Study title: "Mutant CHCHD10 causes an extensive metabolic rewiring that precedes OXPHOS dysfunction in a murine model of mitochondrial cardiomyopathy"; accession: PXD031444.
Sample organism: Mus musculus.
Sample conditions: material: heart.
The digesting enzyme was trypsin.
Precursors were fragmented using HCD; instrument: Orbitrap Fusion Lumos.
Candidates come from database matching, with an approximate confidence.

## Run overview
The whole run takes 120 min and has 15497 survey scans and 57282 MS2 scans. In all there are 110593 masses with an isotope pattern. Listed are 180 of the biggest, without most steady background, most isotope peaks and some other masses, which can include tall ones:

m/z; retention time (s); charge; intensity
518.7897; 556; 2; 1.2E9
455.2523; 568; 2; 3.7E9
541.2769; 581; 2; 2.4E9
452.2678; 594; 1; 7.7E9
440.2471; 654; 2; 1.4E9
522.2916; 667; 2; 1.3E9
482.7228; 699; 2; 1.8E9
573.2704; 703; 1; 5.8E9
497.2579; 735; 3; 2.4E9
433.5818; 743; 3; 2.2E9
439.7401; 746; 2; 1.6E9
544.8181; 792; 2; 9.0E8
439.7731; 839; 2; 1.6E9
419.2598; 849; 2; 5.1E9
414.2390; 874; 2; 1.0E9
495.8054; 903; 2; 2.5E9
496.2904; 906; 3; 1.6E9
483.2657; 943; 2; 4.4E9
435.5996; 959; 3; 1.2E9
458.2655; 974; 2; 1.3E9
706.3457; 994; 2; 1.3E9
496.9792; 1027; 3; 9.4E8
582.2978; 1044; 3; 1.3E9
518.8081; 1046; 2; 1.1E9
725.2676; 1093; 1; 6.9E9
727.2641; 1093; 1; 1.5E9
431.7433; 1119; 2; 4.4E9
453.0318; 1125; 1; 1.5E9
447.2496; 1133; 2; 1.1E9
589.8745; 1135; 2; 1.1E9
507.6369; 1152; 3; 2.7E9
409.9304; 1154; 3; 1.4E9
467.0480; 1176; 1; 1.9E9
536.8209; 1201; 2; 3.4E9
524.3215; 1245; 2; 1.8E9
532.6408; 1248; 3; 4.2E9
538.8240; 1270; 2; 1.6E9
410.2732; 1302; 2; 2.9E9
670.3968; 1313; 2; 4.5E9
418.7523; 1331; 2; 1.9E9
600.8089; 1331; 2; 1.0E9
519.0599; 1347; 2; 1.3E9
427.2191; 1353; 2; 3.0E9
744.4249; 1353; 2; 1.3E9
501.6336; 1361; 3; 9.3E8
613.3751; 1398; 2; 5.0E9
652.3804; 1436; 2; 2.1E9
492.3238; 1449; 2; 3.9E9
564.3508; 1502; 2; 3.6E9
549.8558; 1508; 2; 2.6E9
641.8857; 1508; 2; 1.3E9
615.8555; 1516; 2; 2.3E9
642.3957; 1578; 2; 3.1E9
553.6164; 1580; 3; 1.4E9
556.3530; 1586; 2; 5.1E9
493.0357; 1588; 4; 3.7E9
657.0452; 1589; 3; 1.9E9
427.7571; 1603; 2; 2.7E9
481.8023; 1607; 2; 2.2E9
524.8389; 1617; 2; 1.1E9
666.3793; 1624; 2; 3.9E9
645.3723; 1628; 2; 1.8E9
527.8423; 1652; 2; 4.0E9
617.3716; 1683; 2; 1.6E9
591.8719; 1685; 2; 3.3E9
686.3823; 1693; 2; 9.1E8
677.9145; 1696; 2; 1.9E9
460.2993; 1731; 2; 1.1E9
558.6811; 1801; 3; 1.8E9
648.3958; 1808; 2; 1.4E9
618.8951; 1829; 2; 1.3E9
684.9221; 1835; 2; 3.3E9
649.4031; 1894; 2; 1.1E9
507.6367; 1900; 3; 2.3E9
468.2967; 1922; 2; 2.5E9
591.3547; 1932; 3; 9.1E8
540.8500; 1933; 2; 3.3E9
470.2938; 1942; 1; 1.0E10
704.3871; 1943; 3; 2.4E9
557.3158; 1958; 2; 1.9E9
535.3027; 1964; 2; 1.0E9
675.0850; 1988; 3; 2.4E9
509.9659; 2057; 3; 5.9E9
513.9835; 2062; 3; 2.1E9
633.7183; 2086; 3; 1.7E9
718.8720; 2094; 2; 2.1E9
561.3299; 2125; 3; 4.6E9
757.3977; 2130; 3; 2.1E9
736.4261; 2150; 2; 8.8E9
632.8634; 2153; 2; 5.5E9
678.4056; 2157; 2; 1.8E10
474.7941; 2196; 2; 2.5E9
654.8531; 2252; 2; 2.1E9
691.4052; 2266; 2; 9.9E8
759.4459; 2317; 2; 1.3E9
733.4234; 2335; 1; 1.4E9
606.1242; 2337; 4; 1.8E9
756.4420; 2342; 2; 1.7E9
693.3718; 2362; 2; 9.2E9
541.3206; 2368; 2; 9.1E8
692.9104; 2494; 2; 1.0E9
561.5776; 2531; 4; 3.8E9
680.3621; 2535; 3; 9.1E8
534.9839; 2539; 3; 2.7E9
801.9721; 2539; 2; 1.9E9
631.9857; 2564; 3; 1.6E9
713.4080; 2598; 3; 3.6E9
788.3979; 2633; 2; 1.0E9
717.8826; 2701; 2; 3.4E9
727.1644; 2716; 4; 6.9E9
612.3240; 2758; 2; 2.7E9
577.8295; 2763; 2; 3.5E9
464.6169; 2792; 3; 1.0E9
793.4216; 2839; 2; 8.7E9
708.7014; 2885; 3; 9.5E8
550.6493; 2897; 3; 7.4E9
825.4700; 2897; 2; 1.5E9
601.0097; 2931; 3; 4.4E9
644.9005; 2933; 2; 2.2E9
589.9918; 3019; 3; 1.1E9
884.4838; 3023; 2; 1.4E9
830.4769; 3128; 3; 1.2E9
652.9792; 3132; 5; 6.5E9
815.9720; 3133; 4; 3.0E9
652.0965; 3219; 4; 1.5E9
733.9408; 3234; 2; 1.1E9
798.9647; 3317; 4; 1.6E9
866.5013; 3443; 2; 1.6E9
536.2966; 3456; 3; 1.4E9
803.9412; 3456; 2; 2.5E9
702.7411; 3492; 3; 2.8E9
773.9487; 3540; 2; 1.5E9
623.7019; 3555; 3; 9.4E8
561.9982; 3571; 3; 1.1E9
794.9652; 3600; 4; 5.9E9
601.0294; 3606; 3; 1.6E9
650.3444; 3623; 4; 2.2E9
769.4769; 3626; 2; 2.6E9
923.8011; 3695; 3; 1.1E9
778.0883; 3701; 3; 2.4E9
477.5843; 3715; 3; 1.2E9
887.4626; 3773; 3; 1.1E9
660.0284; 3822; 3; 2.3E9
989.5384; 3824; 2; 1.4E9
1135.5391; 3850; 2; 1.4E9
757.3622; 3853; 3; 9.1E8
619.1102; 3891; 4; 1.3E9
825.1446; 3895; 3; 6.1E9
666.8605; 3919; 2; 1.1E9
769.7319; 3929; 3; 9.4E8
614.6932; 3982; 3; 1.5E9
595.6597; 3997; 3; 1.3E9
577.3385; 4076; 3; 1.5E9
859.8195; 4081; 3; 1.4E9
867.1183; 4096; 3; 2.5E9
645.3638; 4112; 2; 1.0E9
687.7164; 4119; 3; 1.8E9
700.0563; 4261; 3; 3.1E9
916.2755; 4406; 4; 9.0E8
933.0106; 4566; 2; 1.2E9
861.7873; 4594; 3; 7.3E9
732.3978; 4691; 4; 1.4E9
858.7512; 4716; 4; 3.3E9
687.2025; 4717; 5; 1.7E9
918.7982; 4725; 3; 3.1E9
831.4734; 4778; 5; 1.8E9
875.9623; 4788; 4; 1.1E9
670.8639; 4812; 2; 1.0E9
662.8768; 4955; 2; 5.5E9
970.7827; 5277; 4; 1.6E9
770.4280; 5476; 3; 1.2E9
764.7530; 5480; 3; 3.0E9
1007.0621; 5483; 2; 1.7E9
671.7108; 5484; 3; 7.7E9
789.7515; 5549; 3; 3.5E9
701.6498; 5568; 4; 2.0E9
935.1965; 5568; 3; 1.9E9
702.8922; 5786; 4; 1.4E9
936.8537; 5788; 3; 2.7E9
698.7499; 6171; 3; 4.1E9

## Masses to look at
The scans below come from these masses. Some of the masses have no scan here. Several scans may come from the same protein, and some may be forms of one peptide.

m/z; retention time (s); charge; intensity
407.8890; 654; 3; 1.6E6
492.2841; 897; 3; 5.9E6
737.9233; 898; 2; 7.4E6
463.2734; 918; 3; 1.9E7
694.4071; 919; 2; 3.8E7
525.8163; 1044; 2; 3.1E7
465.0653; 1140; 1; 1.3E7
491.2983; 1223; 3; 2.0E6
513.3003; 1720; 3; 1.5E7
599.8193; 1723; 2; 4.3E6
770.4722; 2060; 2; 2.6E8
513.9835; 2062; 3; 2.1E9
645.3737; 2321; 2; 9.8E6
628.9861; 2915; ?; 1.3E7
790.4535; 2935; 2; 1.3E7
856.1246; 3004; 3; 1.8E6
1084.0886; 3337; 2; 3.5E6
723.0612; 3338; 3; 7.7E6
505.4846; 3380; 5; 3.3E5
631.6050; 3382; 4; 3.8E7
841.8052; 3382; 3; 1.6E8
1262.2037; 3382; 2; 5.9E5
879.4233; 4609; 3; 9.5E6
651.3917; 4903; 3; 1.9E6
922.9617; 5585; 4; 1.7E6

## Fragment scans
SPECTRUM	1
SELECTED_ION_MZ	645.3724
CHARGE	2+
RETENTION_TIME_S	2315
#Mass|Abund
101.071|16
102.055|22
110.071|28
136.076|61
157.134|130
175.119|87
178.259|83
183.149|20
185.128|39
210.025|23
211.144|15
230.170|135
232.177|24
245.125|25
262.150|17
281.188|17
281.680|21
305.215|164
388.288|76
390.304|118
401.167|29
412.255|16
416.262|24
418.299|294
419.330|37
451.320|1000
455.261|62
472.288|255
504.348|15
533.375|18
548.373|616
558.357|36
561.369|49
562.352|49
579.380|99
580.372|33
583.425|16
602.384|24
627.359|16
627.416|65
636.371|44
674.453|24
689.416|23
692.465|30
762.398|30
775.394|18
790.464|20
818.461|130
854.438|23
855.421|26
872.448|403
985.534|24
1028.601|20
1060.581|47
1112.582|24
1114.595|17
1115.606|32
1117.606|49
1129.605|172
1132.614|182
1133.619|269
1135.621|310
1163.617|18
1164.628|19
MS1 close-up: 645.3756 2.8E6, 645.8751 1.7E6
Ranking:
1. (tmtpro)-LPSSEPLSR | 99%
Protein: Sarcospan (Sspn, Q62147)
Fragment ions: 872.448 -> y8, 418.299 -> b1, 472.288 -> y4, 305.215 -> cleaved tag, 818.461 -> b5, 390.304 -> a1, 175.119 -> y1, 455.261 -> y4-NH3, 636.371 -> parent-H2O++, 401.167 -> internal PSSE, 855.421 -> y8-NH3, 245.125 -> y2-NH3, 602.384 -> b3, 854.438 -> y8-H2O, 689.416 -> b4, 102.055 -> immonium E, 1028.601 -> b7, 790.464 -> a5, 775.394 -> y7, 262.150 -> y2

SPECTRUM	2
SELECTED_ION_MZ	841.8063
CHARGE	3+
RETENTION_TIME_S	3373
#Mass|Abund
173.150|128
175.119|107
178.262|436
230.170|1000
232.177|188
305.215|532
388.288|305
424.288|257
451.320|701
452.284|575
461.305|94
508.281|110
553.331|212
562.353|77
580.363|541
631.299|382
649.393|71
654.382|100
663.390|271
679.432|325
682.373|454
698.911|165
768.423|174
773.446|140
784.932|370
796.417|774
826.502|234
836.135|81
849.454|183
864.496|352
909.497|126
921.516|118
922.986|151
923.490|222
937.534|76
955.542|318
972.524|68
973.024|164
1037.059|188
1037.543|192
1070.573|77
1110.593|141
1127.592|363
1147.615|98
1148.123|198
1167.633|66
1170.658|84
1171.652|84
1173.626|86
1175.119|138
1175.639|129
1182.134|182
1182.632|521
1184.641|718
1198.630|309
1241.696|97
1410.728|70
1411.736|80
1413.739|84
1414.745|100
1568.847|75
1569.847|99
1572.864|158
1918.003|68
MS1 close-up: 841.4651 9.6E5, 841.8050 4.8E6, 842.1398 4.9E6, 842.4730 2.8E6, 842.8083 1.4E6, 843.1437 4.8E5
Ranking:
1. (tmtpro)-FTENPK(tmtpro)AGDEFVEK(tmtpro) | 99%
Protein: Hydroxyacyl-coenzyme A dehydrogenase, mitochondrial (Hadh, Q61425)
Fragment ions: 796.417 -> b4, 451.320 -> y1, 452.284 -> b1, 580.363 -> y2, 305.215 -> cleaved tag, 682.373 -> b3, 784.932 -> b9++, 1127.592 -> y7, 864.496 -> y10++, 679.432 -> y3, 955.542 -> y5, 1198.630 -> y8, 663.390 -> b6++, 424.288 -> a1, 826.502 -> y4, 923.490 -> b11++ 13C, 553.331 -> b2, 849.454 -> b10++, 768.423 -> a4, 698.911 -> b7++, 922.986 -> b11++, 773.446 -> internal ENPK(tmtpro), 921.516 -> y11++, 654.382 -> a3, 1569.847 -> b9 13C, 836.135 -> parent-NH3+++, 562.353 -> y2-H2O, 1070.573 -> y6, 937.534 -> y5-H2O, 1568.847 -> b9, 972.524 -> b12++

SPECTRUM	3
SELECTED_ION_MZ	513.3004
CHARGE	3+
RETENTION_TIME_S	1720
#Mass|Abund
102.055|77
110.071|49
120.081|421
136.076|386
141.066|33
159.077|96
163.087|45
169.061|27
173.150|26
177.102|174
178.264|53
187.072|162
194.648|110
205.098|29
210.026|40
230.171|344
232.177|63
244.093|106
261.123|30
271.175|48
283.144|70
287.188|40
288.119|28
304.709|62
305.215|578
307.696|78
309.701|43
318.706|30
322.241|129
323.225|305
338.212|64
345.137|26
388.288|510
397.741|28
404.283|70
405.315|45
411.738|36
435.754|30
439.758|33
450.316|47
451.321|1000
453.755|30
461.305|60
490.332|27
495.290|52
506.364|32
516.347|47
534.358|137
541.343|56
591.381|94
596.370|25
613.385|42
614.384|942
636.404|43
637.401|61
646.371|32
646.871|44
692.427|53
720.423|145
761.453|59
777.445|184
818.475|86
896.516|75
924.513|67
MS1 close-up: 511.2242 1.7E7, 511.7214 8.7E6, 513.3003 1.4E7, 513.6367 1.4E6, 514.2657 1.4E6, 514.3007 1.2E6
Ranking:
1. K(tmtpro)TGEGFYK(tmtpro) | 85%
2. something unlisted | 15%
Protein: Hydroxyacyl-coenzyme A dehydrogenase, mitochondrial (Hadh, Q61425)
Fragment ions: 451.321 -> y1, 614.384 -> y2, 305.215 -> cleaved tag, 120.081 -> immonium F, 136.076 -> immonium Y, 777.445 -> b5, 177.102 -> internal GF-CO, 187.072 -> internal GE, 720.423 -> b4, 534.358 -> b2, 244.093 -> internal GEG, 159.077 -> internal TG, 591.381 -> b3, 818.475 -> y4, 307.696 -> y2++, 102.055 -> immonium E, 896.516 -> a6, 924.513 -> b6, 761.453 -> y3, 692.427 -> a4, 516.347 -> b2-H2O, 405.315 -> a1, 287.188 -> b3-H2O++, 141.066 -> internal TG-H2O, 506.364 -> a2, 453.755 -> b6-H2O++, 205.098 -> internal GF, 288.119 -> internal TGE, 169.061 -> internal GE-H2O, 596.370 -> y2-H2O

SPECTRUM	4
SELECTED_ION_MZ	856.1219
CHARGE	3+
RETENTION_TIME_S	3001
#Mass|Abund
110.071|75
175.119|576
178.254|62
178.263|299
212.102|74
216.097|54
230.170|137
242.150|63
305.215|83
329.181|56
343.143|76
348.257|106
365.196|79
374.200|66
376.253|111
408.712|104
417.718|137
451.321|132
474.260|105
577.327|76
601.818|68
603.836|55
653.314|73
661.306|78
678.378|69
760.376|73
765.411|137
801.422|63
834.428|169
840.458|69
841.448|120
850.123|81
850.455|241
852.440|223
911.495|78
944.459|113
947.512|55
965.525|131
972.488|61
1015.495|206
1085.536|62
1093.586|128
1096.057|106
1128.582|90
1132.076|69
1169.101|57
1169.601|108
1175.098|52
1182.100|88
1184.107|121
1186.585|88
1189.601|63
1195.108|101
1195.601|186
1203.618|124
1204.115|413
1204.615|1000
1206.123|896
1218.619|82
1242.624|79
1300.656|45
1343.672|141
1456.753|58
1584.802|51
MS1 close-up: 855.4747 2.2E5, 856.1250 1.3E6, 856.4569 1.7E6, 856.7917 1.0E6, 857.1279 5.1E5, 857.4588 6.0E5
Ranking:
1. (tmtpro)-ASNTSSLQITNIANATTRQDR | 90%
Protein: Hydroxyacyl-coenzyme A dehydrogenase, mitochondrial (Hadh, Q61425)
Fragment ions: 175.119 -> y1, 850.455 -> parent-NH3+++, 852.440 -> b6, 1015.495 -> y9-NH3, 834.428 -> b6-H2O, 1343.672 -> y12-NH3, 765.411 -> b5, 965.525 -> b7, 1093.586 -> b8, 944.459 -> y8-NH3, 376.253 -> b1, 1096.057 -> y20++, 348.257 -> a1, 1128.582 -> y10-NH3, 305.215 -> cleaved tag, 850.123 -> parent-H2O+++, 1242.624 -> y11-NH3, 577.327 -> b3, 678.378 -> b4, 801.422 -> y14++, 1456.753 -> y13-NH3, 329.181 -> internal SLQ, 947.512 -> b7-H2O, 1584.802 -> y14-NH3

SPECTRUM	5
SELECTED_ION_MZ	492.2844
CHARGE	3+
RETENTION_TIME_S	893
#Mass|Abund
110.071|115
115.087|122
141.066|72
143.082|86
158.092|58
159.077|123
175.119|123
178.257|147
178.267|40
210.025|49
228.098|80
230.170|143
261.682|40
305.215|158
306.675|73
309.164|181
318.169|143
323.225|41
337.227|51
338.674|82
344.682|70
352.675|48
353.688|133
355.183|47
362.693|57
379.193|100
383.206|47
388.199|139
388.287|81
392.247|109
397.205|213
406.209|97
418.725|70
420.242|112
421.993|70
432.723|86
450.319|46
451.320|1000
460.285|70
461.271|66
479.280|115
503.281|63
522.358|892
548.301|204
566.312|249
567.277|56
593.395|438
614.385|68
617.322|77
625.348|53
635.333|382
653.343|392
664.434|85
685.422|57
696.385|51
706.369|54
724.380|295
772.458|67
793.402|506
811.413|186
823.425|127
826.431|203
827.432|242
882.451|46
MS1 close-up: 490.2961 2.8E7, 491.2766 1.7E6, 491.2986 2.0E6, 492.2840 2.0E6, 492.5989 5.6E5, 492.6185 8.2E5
Ranking:
1. (tmtpro)-SSSSASAAAK(tmtpro) | 99%
Protein: Hydroxyacyl-coenzyme A dehydrogenase, mitochondrial (Hadh, Q61425)
Fragment ions: 451.320 -> y1, 522.358 -> y2, 793.402 -> b6-H2O, 593.395 -> y3, 653.343 -> b4, 635.333 -> b4-H2O, 724.380 -> b5, 566.312 -> b3, 548.301 -> b3-H2O, 811.413 -> b6, 305.215 -> cleaved tag, 159.077 -> internal SA, 115.087 -> internal AA-CO, 479.280 -> b2, 392.247 -> b1, 143.082 -> internal AA, 664.434 -> y4, 141.066 -> internal SA-H2O, 461.271 -> b2-H2O, 706.369 -> b5-H2O, 625.348 -> a4, 696.385 -> a5, 882.451 -> b7, 261.682 -> y2++

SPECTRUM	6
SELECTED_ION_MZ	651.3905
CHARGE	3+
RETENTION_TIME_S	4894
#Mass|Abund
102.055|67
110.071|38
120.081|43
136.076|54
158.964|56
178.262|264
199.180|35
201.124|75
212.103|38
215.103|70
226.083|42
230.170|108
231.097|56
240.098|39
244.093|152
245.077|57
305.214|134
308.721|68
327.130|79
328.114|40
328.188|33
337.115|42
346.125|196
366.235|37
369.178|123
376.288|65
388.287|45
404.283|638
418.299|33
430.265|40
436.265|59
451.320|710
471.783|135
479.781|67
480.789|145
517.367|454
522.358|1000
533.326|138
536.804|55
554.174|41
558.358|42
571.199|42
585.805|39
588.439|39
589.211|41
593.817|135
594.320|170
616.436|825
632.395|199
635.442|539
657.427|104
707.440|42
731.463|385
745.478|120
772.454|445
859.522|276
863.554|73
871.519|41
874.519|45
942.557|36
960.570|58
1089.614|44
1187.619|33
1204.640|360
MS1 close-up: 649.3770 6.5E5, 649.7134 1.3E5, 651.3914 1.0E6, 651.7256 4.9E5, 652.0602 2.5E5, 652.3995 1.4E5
Ranking:
1. (tmtpro)-VLVDQTEDILAK(tmtpro) | 99%
Protein: Hydroxyacyl-coenzyme A dehydrogenase, mitochondrial (Hadh, Q61425)
Fragment ions: 522.358 -> y2, 616.436 -> b3, 451.320 -> y1, 404.283 -> b1, 635.442 -> y3, 517.367 -> b2, 731.463 -> b4, 1204.640 -> b8, 859.522 -> b5, 346.125 -> internal TED, 244.093 -> internal DQ, 305.214 -> cleaved tag, 863.554 -> y5, 215.103 -> internal VD, 102.055 -> immonium E, 376.288 -> a1, 960.570 -> b6, 245.077 -> internal ED, 231.097 -> internal TE, 1089.614 -> b7, 328.114 -> internal TED-H2O, 588.439 -> a3, 942.557 -> b6-H2O, 328.188 -> internal LVD, 1187.619 -> b8-NH3

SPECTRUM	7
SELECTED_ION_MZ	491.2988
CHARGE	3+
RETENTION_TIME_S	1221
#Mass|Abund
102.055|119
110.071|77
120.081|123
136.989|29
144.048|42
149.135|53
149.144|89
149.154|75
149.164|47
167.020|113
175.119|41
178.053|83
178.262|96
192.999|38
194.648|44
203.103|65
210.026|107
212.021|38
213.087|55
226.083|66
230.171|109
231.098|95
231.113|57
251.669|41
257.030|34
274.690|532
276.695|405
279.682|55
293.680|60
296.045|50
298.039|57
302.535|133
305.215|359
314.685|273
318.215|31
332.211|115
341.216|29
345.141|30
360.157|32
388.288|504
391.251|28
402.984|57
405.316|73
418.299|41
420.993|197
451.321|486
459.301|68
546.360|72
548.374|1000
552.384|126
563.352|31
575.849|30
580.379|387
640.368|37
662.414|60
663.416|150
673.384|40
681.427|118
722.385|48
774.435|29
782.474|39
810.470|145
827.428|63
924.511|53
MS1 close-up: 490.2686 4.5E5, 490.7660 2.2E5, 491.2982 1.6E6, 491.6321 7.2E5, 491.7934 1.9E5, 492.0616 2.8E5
Ranking:
1. K(tmtpro)FTENPK(tmtpro) | 65%
2. something unlisted | 35%
Protein: Hydroxyacyl-coenzyme A dehydrogenase, mitochondrial (Hadh, Q61425), if the peptide is right
Fragment ions: 548.374 -> y2, 274.690 -> y2++, 451.321 -> y1, 580.379 -> b2, 305.215 -> cleaved tag, 663.416 -> b3-H2O, 810.470 -> b4, 552.384 -> a2, 120.081 -> immonium F, 102.055 -> immonium E, 681.427 -> b3, 332.211 -> b3-H2O++, 231.098 -> internal TE, 405.316 -> a1, 203.103 -> internal TE-CO, 662.414 -> y3, 213.087 -> internal TE-H2O, 924.511 -> b5, 782.474 -> a4, 563.352 -> b2-NH3, 345.141 -> internal TEN, 774.435 -> y4-NH3, 341.216 -> b3++

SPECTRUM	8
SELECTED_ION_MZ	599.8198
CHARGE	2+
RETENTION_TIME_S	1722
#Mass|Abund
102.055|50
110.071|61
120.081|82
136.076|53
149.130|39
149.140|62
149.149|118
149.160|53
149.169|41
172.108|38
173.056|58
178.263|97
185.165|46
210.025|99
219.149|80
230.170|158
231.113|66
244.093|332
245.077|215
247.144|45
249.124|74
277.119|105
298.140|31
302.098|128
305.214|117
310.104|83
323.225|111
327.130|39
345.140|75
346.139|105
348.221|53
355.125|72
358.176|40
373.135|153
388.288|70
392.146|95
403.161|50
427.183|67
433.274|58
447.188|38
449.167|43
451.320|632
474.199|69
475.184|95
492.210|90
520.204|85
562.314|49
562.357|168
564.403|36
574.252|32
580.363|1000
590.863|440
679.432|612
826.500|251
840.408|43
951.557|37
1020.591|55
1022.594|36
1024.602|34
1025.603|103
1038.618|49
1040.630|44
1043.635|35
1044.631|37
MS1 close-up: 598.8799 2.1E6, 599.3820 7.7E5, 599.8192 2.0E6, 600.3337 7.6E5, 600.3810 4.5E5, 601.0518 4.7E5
Compared with scan 2, the neutral mass is about 1324.77 Da lighter. Shared peaks include scan 2's y1, y2, y3 and y4.
Ranking:
1. AGDEFVEK(tmtpro) | 99%
Protein: Hydroxyacyl-coenzyme A dehydrogenase, mitochondrial (Hadh, Q61425)
Fragment ions: 580.363 -> y2, 451.320 -> y1, 679.432 -> y3, 244.093 -> b3, 826.500 -> y4, 245.077 -> internal DE, 562.357 -> y2-H2O, 373.135 -> b4, 302.098 -> internal GDE, 305.214 -> cleaved tag, 277.119 -> internal EF, 392.146 -> internal DEF, 492.210 -> a5, 520.204 -> b5, 120.081 -> immonium F, 219.149 -> internal FV-CO, 345.140 -> a4, 249.124 -> internal EF-CO, 355.125 -> b4-H2O, 173.056 -> internal GD, 102.055 -> immonium E, 247.144 -> internal FV, 449.167 -> internal GDEF

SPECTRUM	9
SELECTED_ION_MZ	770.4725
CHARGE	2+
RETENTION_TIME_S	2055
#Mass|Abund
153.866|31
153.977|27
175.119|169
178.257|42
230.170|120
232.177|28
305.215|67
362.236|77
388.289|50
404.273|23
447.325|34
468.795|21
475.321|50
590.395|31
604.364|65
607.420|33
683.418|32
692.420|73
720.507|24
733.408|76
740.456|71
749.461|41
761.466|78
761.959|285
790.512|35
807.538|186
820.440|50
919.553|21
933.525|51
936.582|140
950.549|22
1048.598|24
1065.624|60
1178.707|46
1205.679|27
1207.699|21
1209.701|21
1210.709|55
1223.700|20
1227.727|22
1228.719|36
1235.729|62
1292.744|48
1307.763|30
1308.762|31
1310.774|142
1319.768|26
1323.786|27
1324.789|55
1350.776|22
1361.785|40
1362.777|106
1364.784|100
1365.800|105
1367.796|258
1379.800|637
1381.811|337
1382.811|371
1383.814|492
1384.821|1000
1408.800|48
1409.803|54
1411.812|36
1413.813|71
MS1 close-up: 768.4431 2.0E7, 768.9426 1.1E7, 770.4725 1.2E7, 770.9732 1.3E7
Ranking:
1. (tmtpro)-GIEESLK(tmtpro)R | 99%
Protein: Hydroxyacyl-coenzyme A dehydrogenase, mitochondrial (Hadh, Q61425)
Fragment ions: 761.959 -> parent-NH3++, 807.538 -> y4, 175.119 -> y1, 936.582 -> y5, 761.466 -> parent-H2O++, 362.236 -> b1, 733.408 -> b4, 305.215 -> cleaved tag, 604.364 -> b3, 1065.624 -> y6, 933.525 -> b6, 475.321 -> b2, 820.440 -> b5, 1178.707 -> y7, 790.512 -> y4-NH3, 447.325 -> a2, 607.420 -> y2, 683.418 -> b7++, 590.395 -> y2-NH3, 720.507 -> y3, 1048.598 -> y6-NH3, 404.273 -> y4++, 919.553 -> y5-NH3, 468.795 -> y5++

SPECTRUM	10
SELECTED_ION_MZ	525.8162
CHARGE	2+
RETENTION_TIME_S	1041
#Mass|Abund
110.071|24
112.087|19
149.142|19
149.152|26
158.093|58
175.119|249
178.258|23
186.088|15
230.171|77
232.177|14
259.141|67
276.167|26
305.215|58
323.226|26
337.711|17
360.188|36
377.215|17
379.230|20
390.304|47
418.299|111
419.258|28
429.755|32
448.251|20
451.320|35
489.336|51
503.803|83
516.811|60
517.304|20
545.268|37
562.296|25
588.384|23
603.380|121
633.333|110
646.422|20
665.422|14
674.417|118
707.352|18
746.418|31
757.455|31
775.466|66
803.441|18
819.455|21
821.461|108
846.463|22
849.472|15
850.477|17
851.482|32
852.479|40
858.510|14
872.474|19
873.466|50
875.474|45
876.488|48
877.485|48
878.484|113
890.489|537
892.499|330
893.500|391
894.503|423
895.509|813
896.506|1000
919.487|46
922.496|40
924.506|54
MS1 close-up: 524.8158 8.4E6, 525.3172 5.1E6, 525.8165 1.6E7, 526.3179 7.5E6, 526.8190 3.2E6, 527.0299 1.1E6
Ranking:
1. (tmtpro)-IANATTR | 99%
Protein: Hydroxyacyl-coenzyme A dehydrogenase, mitochondrial (Hadh, Q61425)
Fragment ions: 175.119 -> y1, 603.380 -> b3, 674.417 -> b4, 418.299 -> b1, 633.333 -> y6, 259.141 -> y2-NH3, 775.466 -> b5, 516.811 -> parent-H2O++, 305.215 -> cleaved tag, 158.093 -> y1-NH3, 489.336 -> b2, 390.304 -> a1, 545.268 -> y5-NH3, 360.188 -> y3-NH3, 757.455 -> b5-H2O, 276.167 -> y2, 562.296 -> y5, 448.251 -> y4, 517.304 -> parent-NH3++, 646.422 -> a4, 112.087 -> immonium R-NH3, 377.215 -> y3

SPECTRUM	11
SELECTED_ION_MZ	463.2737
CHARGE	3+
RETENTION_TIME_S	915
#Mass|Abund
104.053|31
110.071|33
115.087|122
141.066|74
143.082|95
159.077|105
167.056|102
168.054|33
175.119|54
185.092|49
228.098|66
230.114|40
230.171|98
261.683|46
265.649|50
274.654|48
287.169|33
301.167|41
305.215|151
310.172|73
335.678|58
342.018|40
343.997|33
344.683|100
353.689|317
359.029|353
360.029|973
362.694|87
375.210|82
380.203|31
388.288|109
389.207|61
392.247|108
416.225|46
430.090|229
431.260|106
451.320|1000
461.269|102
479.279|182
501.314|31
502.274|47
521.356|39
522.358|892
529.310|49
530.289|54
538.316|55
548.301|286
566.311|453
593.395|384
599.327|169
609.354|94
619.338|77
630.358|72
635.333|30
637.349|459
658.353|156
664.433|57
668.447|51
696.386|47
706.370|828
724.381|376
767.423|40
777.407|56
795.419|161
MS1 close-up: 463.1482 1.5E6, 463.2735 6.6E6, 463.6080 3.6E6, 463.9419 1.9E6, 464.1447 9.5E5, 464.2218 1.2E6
Relative to scan 5, this peptide measures about 87.03 Da lighter. Shared peaks include scan 5's b1, b2, b3, y1, y2, y2++, y3 and y4. Shifted by that mass: scan 5's b5 to 637.349 (b4 here), b6 to 724.381 (b5 here), b7 to 795.419 (b6 here).
Ranking:
1. (tmtpro)-SSSASAAAK(tmtpro) | 99%
Protein: Hydroxyacyl-coenzyme A dehydrogenase, mitochondrial (Hadh, Q61425)
Fragment ions: 451.320 -> y1, 522.358 -> y2, 706.370 -> b5-H2O, 637.349 -> b4, 566.311 -> b3, 593.395 -> y3, 724.381 -> b5, 548.301 -> b3-H2O, 479.279 -> b2, 795.419 -> b6, 305.215 -> cleaved tag, 115.087 -> internal AA-CO, 392.247 -> b1, 159.077 -> internal SA, 461.269 -> b2-H2O, 143.082 -> internal AA, 609.354 -> a4, 619.338 -> b4-H2O, 141.066 -> internal SA-H2O, 664.433 -> y4, 777.407 -> b6-H2O, 538.316 -> a3, 696.386 -> a5, 261.683 -> y2++, 767.423 -> a6, 230.114 -> internal ASA

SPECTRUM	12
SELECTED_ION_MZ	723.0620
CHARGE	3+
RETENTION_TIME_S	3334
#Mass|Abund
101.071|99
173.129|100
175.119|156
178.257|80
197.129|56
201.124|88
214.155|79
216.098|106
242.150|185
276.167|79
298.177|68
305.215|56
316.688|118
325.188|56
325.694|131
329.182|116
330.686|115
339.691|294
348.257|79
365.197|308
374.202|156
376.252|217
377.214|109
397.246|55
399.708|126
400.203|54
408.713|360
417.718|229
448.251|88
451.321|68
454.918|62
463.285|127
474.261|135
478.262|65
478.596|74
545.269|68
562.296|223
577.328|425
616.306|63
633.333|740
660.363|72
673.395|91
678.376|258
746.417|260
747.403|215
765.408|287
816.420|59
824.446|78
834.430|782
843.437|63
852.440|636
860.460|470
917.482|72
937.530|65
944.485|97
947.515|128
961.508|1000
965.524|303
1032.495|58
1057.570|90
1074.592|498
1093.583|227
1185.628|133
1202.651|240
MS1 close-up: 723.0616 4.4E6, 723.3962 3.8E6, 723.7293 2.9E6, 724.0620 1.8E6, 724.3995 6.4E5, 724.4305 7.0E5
Compared with scan 4, the neutral mass is about 399.18 Da lighter. Recurring here: scan 4's b1, b3, b4, b5, b6, b7, b8 and y1.
Ranking:
1. (tmtpro)-ASNTSSLQITNIANATTR | 99%
Protein: Hydroxyacyl-coenzyme A dehydrogenase, mitochondrial (Hadh, Q61425)
Fragment ions: 961.508 -> y9, 834.430 -> b6-H2O, 633.333 -> y6, 852.440 -> b6, 1074.592 -> y10, 860.460 -> y8, 577.328 -> b3, 365.197 -> y7-NH3++, 965.524 -> b7, 765.408 -> b5, 746.417 -> y7, 678.376 -> b4, 1202.651 -> y11, 1093.583 -> b8, 562.296 -> y5, 376.252 -> b1, 747.403 -> b5-H2O, 242.150 -> internal LQ, 175.119 -> y1, 1185.628 -> y11-NH3, 947.515 -> b7-H2O, 463.285 -> b2, 329.182 -> internal SLQ, 377.214 -> y3, 216.098 -> internal NT, 173.129 -> internal SL-CO, 101.071 -> immonium Q, 944.485 -> y9-NH3, 1057.570 -> y10-NH3, 201.124 -> internal SL, 448.251 -> y4, 214.155 -> internal LQ-CO, 276.167 -> y2, 348.257 -> a1, 824.446 -> a6, 660.363 -> b4-H2O, 545.269 -> y5-NH3, 937.530 -> a7, 616.306 -> y6-NH3, 843.437 -> y8-NH3, 305.215 -> cleaved tag

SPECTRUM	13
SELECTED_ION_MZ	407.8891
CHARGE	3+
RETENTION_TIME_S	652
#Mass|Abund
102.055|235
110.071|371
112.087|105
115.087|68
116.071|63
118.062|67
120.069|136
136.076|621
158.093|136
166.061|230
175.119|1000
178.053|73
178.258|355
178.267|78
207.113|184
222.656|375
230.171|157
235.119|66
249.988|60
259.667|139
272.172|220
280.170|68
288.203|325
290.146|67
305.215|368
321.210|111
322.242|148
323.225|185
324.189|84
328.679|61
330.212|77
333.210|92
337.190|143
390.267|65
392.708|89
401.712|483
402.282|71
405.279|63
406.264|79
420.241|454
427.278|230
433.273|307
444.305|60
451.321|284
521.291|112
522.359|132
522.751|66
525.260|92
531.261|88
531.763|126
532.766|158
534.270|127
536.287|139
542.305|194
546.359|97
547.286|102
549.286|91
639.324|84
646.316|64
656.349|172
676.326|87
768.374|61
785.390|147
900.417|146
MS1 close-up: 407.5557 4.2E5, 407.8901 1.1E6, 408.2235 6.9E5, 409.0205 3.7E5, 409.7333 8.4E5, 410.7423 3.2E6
Ranking:
1. (tmtpro)-DENDRLR | 99%
Protein: Homer protein homolog 2 (Homer2, Q9QWW1)
Fragment ions: 175.119 -> y1, 401.712 -> y6++, 420.241 -> b1, 222.656 -> y3++, 305.215 -> cleaved tag, 288.203 -> y2, 102.055 -> immonium E, 427.278 -> y3-NH3, 542.305 -> y4-NH3, 656.349 -> y5-NH3, 785.390 -> y6-NH3, 337.190 -> y5++, 158.093 -> y1-NH3, 521.291 -> a2, 112.087 -> immonium R-NH3, 549.286 -> b2, 392.708 -> y6-H2O++, 280.170 -> y4++, 328.679 -> y5-NH3++, 444.305 -> y3

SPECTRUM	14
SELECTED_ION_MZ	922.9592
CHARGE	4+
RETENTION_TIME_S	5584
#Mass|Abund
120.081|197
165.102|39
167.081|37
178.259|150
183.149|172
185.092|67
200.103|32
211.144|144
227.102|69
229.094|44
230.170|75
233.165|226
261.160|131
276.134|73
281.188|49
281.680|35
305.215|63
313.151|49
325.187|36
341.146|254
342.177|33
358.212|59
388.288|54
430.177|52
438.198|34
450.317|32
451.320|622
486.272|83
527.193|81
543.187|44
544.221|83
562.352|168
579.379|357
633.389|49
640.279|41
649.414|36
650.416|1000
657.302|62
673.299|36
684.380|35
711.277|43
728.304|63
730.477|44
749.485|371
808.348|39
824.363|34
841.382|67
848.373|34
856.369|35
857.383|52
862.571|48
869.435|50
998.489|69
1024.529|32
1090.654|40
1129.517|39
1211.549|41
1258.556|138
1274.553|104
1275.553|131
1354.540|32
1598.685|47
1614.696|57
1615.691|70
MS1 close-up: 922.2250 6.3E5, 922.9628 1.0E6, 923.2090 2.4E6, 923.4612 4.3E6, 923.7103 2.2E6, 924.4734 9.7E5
Ranking:
1. FILDGWHEMEPENPLFQPSPSM(ox)NNLVAQK(tmtpro) | 60%
2. FILDGWHEMEP(ox)ENPLFQPSPSMNNLVAQK(tmtpro) | 10%
3. FILDGWHEMEPENPLFQP(ox)SPSMNNLVAQK(tmtpro) | 5%
4. FILDGWHEMEPENPLFQPSP(ox)SMNNLVAQK(tmtpro) | 5%
5. something unlisted | 20%
These differ only in where the modification sits.
Protein: Hydroxyacyl-coenzyme A dehydrogenase, mitochondrial (Hadh, Q61425), if the peptide is right
Fragment ions, assuming the first: 650.416 -> y3, 451.320 -> y1, 749.485 -> y4, 579.379 -> y2, 341.146 -> internal PEN, 233.165 -> a2, 120.081 -> immonium F, 183.149 -> internal PL-CO, 562.352 -> y2-NH3, 211.144 -> internal PL, 1258.556 -> b10, 261.160 -> b2, 486.272 -> internal PLFQ, 527.193 -> internal HEME, 276.134 -> internal FQ, 227.102 -> internal EP, 185.092 -> internal PS, 305.215 -> cleaved tag, 358.212 -> internal PLF, 869.435 -> b7, 633.389 -> y3-NH3, 313.151 -> internal QPS, 862.571 -> y5, 1598.685 -> b13, 229.094 -> internal NN, 1090.654 -> y7, 1129.517 -> b9, 167.081 -> internal PS-H2O, 325.187 -> internal NPL, 673.299 -> internal PSM(ox)NNL, 281.680 -> y2-NH3++, 848.373 -> b14++, 438.198 -> internal PENP, 342.177 -> internal NNL, 200.103 -> internal AQ

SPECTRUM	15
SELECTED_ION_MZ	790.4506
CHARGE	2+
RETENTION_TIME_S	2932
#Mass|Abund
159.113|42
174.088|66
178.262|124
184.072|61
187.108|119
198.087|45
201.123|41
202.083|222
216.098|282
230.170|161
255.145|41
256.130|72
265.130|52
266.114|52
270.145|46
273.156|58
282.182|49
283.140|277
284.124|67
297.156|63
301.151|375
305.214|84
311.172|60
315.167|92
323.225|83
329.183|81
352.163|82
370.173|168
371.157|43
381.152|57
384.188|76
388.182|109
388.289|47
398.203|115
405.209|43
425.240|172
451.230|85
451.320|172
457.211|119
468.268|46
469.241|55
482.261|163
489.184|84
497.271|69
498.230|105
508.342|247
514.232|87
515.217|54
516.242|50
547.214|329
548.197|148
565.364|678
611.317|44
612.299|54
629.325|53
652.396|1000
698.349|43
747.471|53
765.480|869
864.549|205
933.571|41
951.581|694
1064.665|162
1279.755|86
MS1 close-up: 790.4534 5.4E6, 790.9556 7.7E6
Ranking:
1. NSVSQISVLSGGK(tmtpro) | 99%
Protein: Actin-related protein 2/3 complex subunit 1B (Arpc1b, Q9WV32)
Fragment ions: 652.396 -> y4, 765.480 -> y5, 951.581 -> y7, 565.364 -> y3, 301.151 -> b3, 216.098 -> internal SQ, 283.140 -> b3-H2O, 508.342 -> y2, 202.083 -> b2, 864.549 -> y6, 451.320 -> y1, 370.173 -> b4-H2O, 1064.665 -> y8, 187.108 -> internal SV, 388.182 -> b4, 498.230 -> b5-H2O, 315.167 -> internal VSQ, 1279.755 -> y10, 305.214 -> cleaved tag, 329.183 -> internal SQI, 284.124 -> b3-NH3, 174.088 -> a2, 297.156 -> internal VSQ-H2O, 184.072 -> b2-H2O, 311.172 -> internal SQI-H2O, 273.156 -> a3, 612.299 -> b6-NH3, 747.471 -> y5-H2O, 629.325 -> b6, 516.242 -> b5, 198.087 -> internal SQ-H2O, 611.317 -> b6-H2O, 371.157 -> b4-NH3, 698.349 -> b7-H2O, 159.113 -> internal SV-CO, 933.571 -> y7-H2O, 201.123 -> internal IS

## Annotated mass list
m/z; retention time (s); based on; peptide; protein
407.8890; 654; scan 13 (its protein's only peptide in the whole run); (tmtpro)-DENDRLR; Homer2 (rests on one peptide)
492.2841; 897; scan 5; (tmtpro)-SSSSASAAAK(tmtpro); Hadh
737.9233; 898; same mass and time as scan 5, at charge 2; (tmtpro)-SSSSASAAAK(tmtpro); Hadh
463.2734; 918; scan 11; (tmtpro)-SSSASAAAK(tmtpro); Hadh
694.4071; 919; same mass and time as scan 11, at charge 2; (tmtpro)-SSSASAAAK(tmtpro); Hadh
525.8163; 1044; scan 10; (tmtpro)-IANATTR; Hadh
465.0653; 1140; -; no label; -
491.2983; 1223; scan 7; K(tmtpro)FTENPK(tmtpro) (uncertain); Hadh, if the peptide is right
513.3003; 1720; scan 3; K(tmtpro)TGEGFYK(tmtpro); Hadh
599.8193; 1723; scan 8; AGDEFVEK(tmtpro); Hadh
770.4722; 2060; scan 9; (tmtpro)-GIEESLK(tmtpro)R; Hadh
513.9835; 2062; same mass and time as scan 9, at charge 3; (tmtpro)-GIEESLK(tmtpro)R; Hadh
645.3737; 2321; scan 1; (tmtpro)-LPSSEPLSR; Sspn
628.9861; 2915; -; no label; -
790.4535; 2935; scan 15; NSVSQISVLSGGK(tmtpro); Arpc1b
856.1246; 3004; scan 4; (tmtpro)-ASNTSSLQITNIANATTRQDR; Hadh
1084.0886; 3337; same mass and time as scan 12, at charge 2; (tmtpro)-ASNTSSLQITNIANATTR; Hadh
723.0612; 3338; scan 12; (tmtpro)-ASNTSSLQITNIANATTR; Hadh
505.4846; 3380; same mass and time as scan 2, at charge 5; (tmtpro)-FTENPK(tmtpro)AGDEFVEK(tmtpro); Hadh
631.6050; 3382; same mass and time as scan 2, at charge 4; (tmtpro)-FTENPK(tmtpro)AGDEFVEK(tmtpro); Hadh
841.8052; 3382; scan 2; (tmtpro)-FTENPK(tmtpro)AGDEFVEK(tmtpro); Hadh
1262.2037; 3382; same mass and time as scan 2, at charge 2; (tmtpro)-FTENPK(tmtpro)AGDEFVEK(tmtpro); Hadh
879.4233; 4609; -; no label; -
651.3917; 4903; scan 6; (tmtpro)-VLVDQTEDILAK(tmtpro); Hadh
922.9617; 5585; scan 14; FILDGWHEMEPENPLFQPSPSM(ox)NNLVAQK(tmtpro) (uncertain); Hadh, if the peptide is right

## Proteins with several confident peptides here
- Scans 2, 3, 4, 5, 6, 8, 9, 10, 11 and 12: 10 peptides of Hydroxyacyl-coenzyme A dehydrogenase, mitochondrial (Hadh, Q61425). These scans cover residues 14-23, 54-65, 69-76, 82-95, 145-165 and 305-312 of its 314 residues. Scans 7 and 14 may belong here too.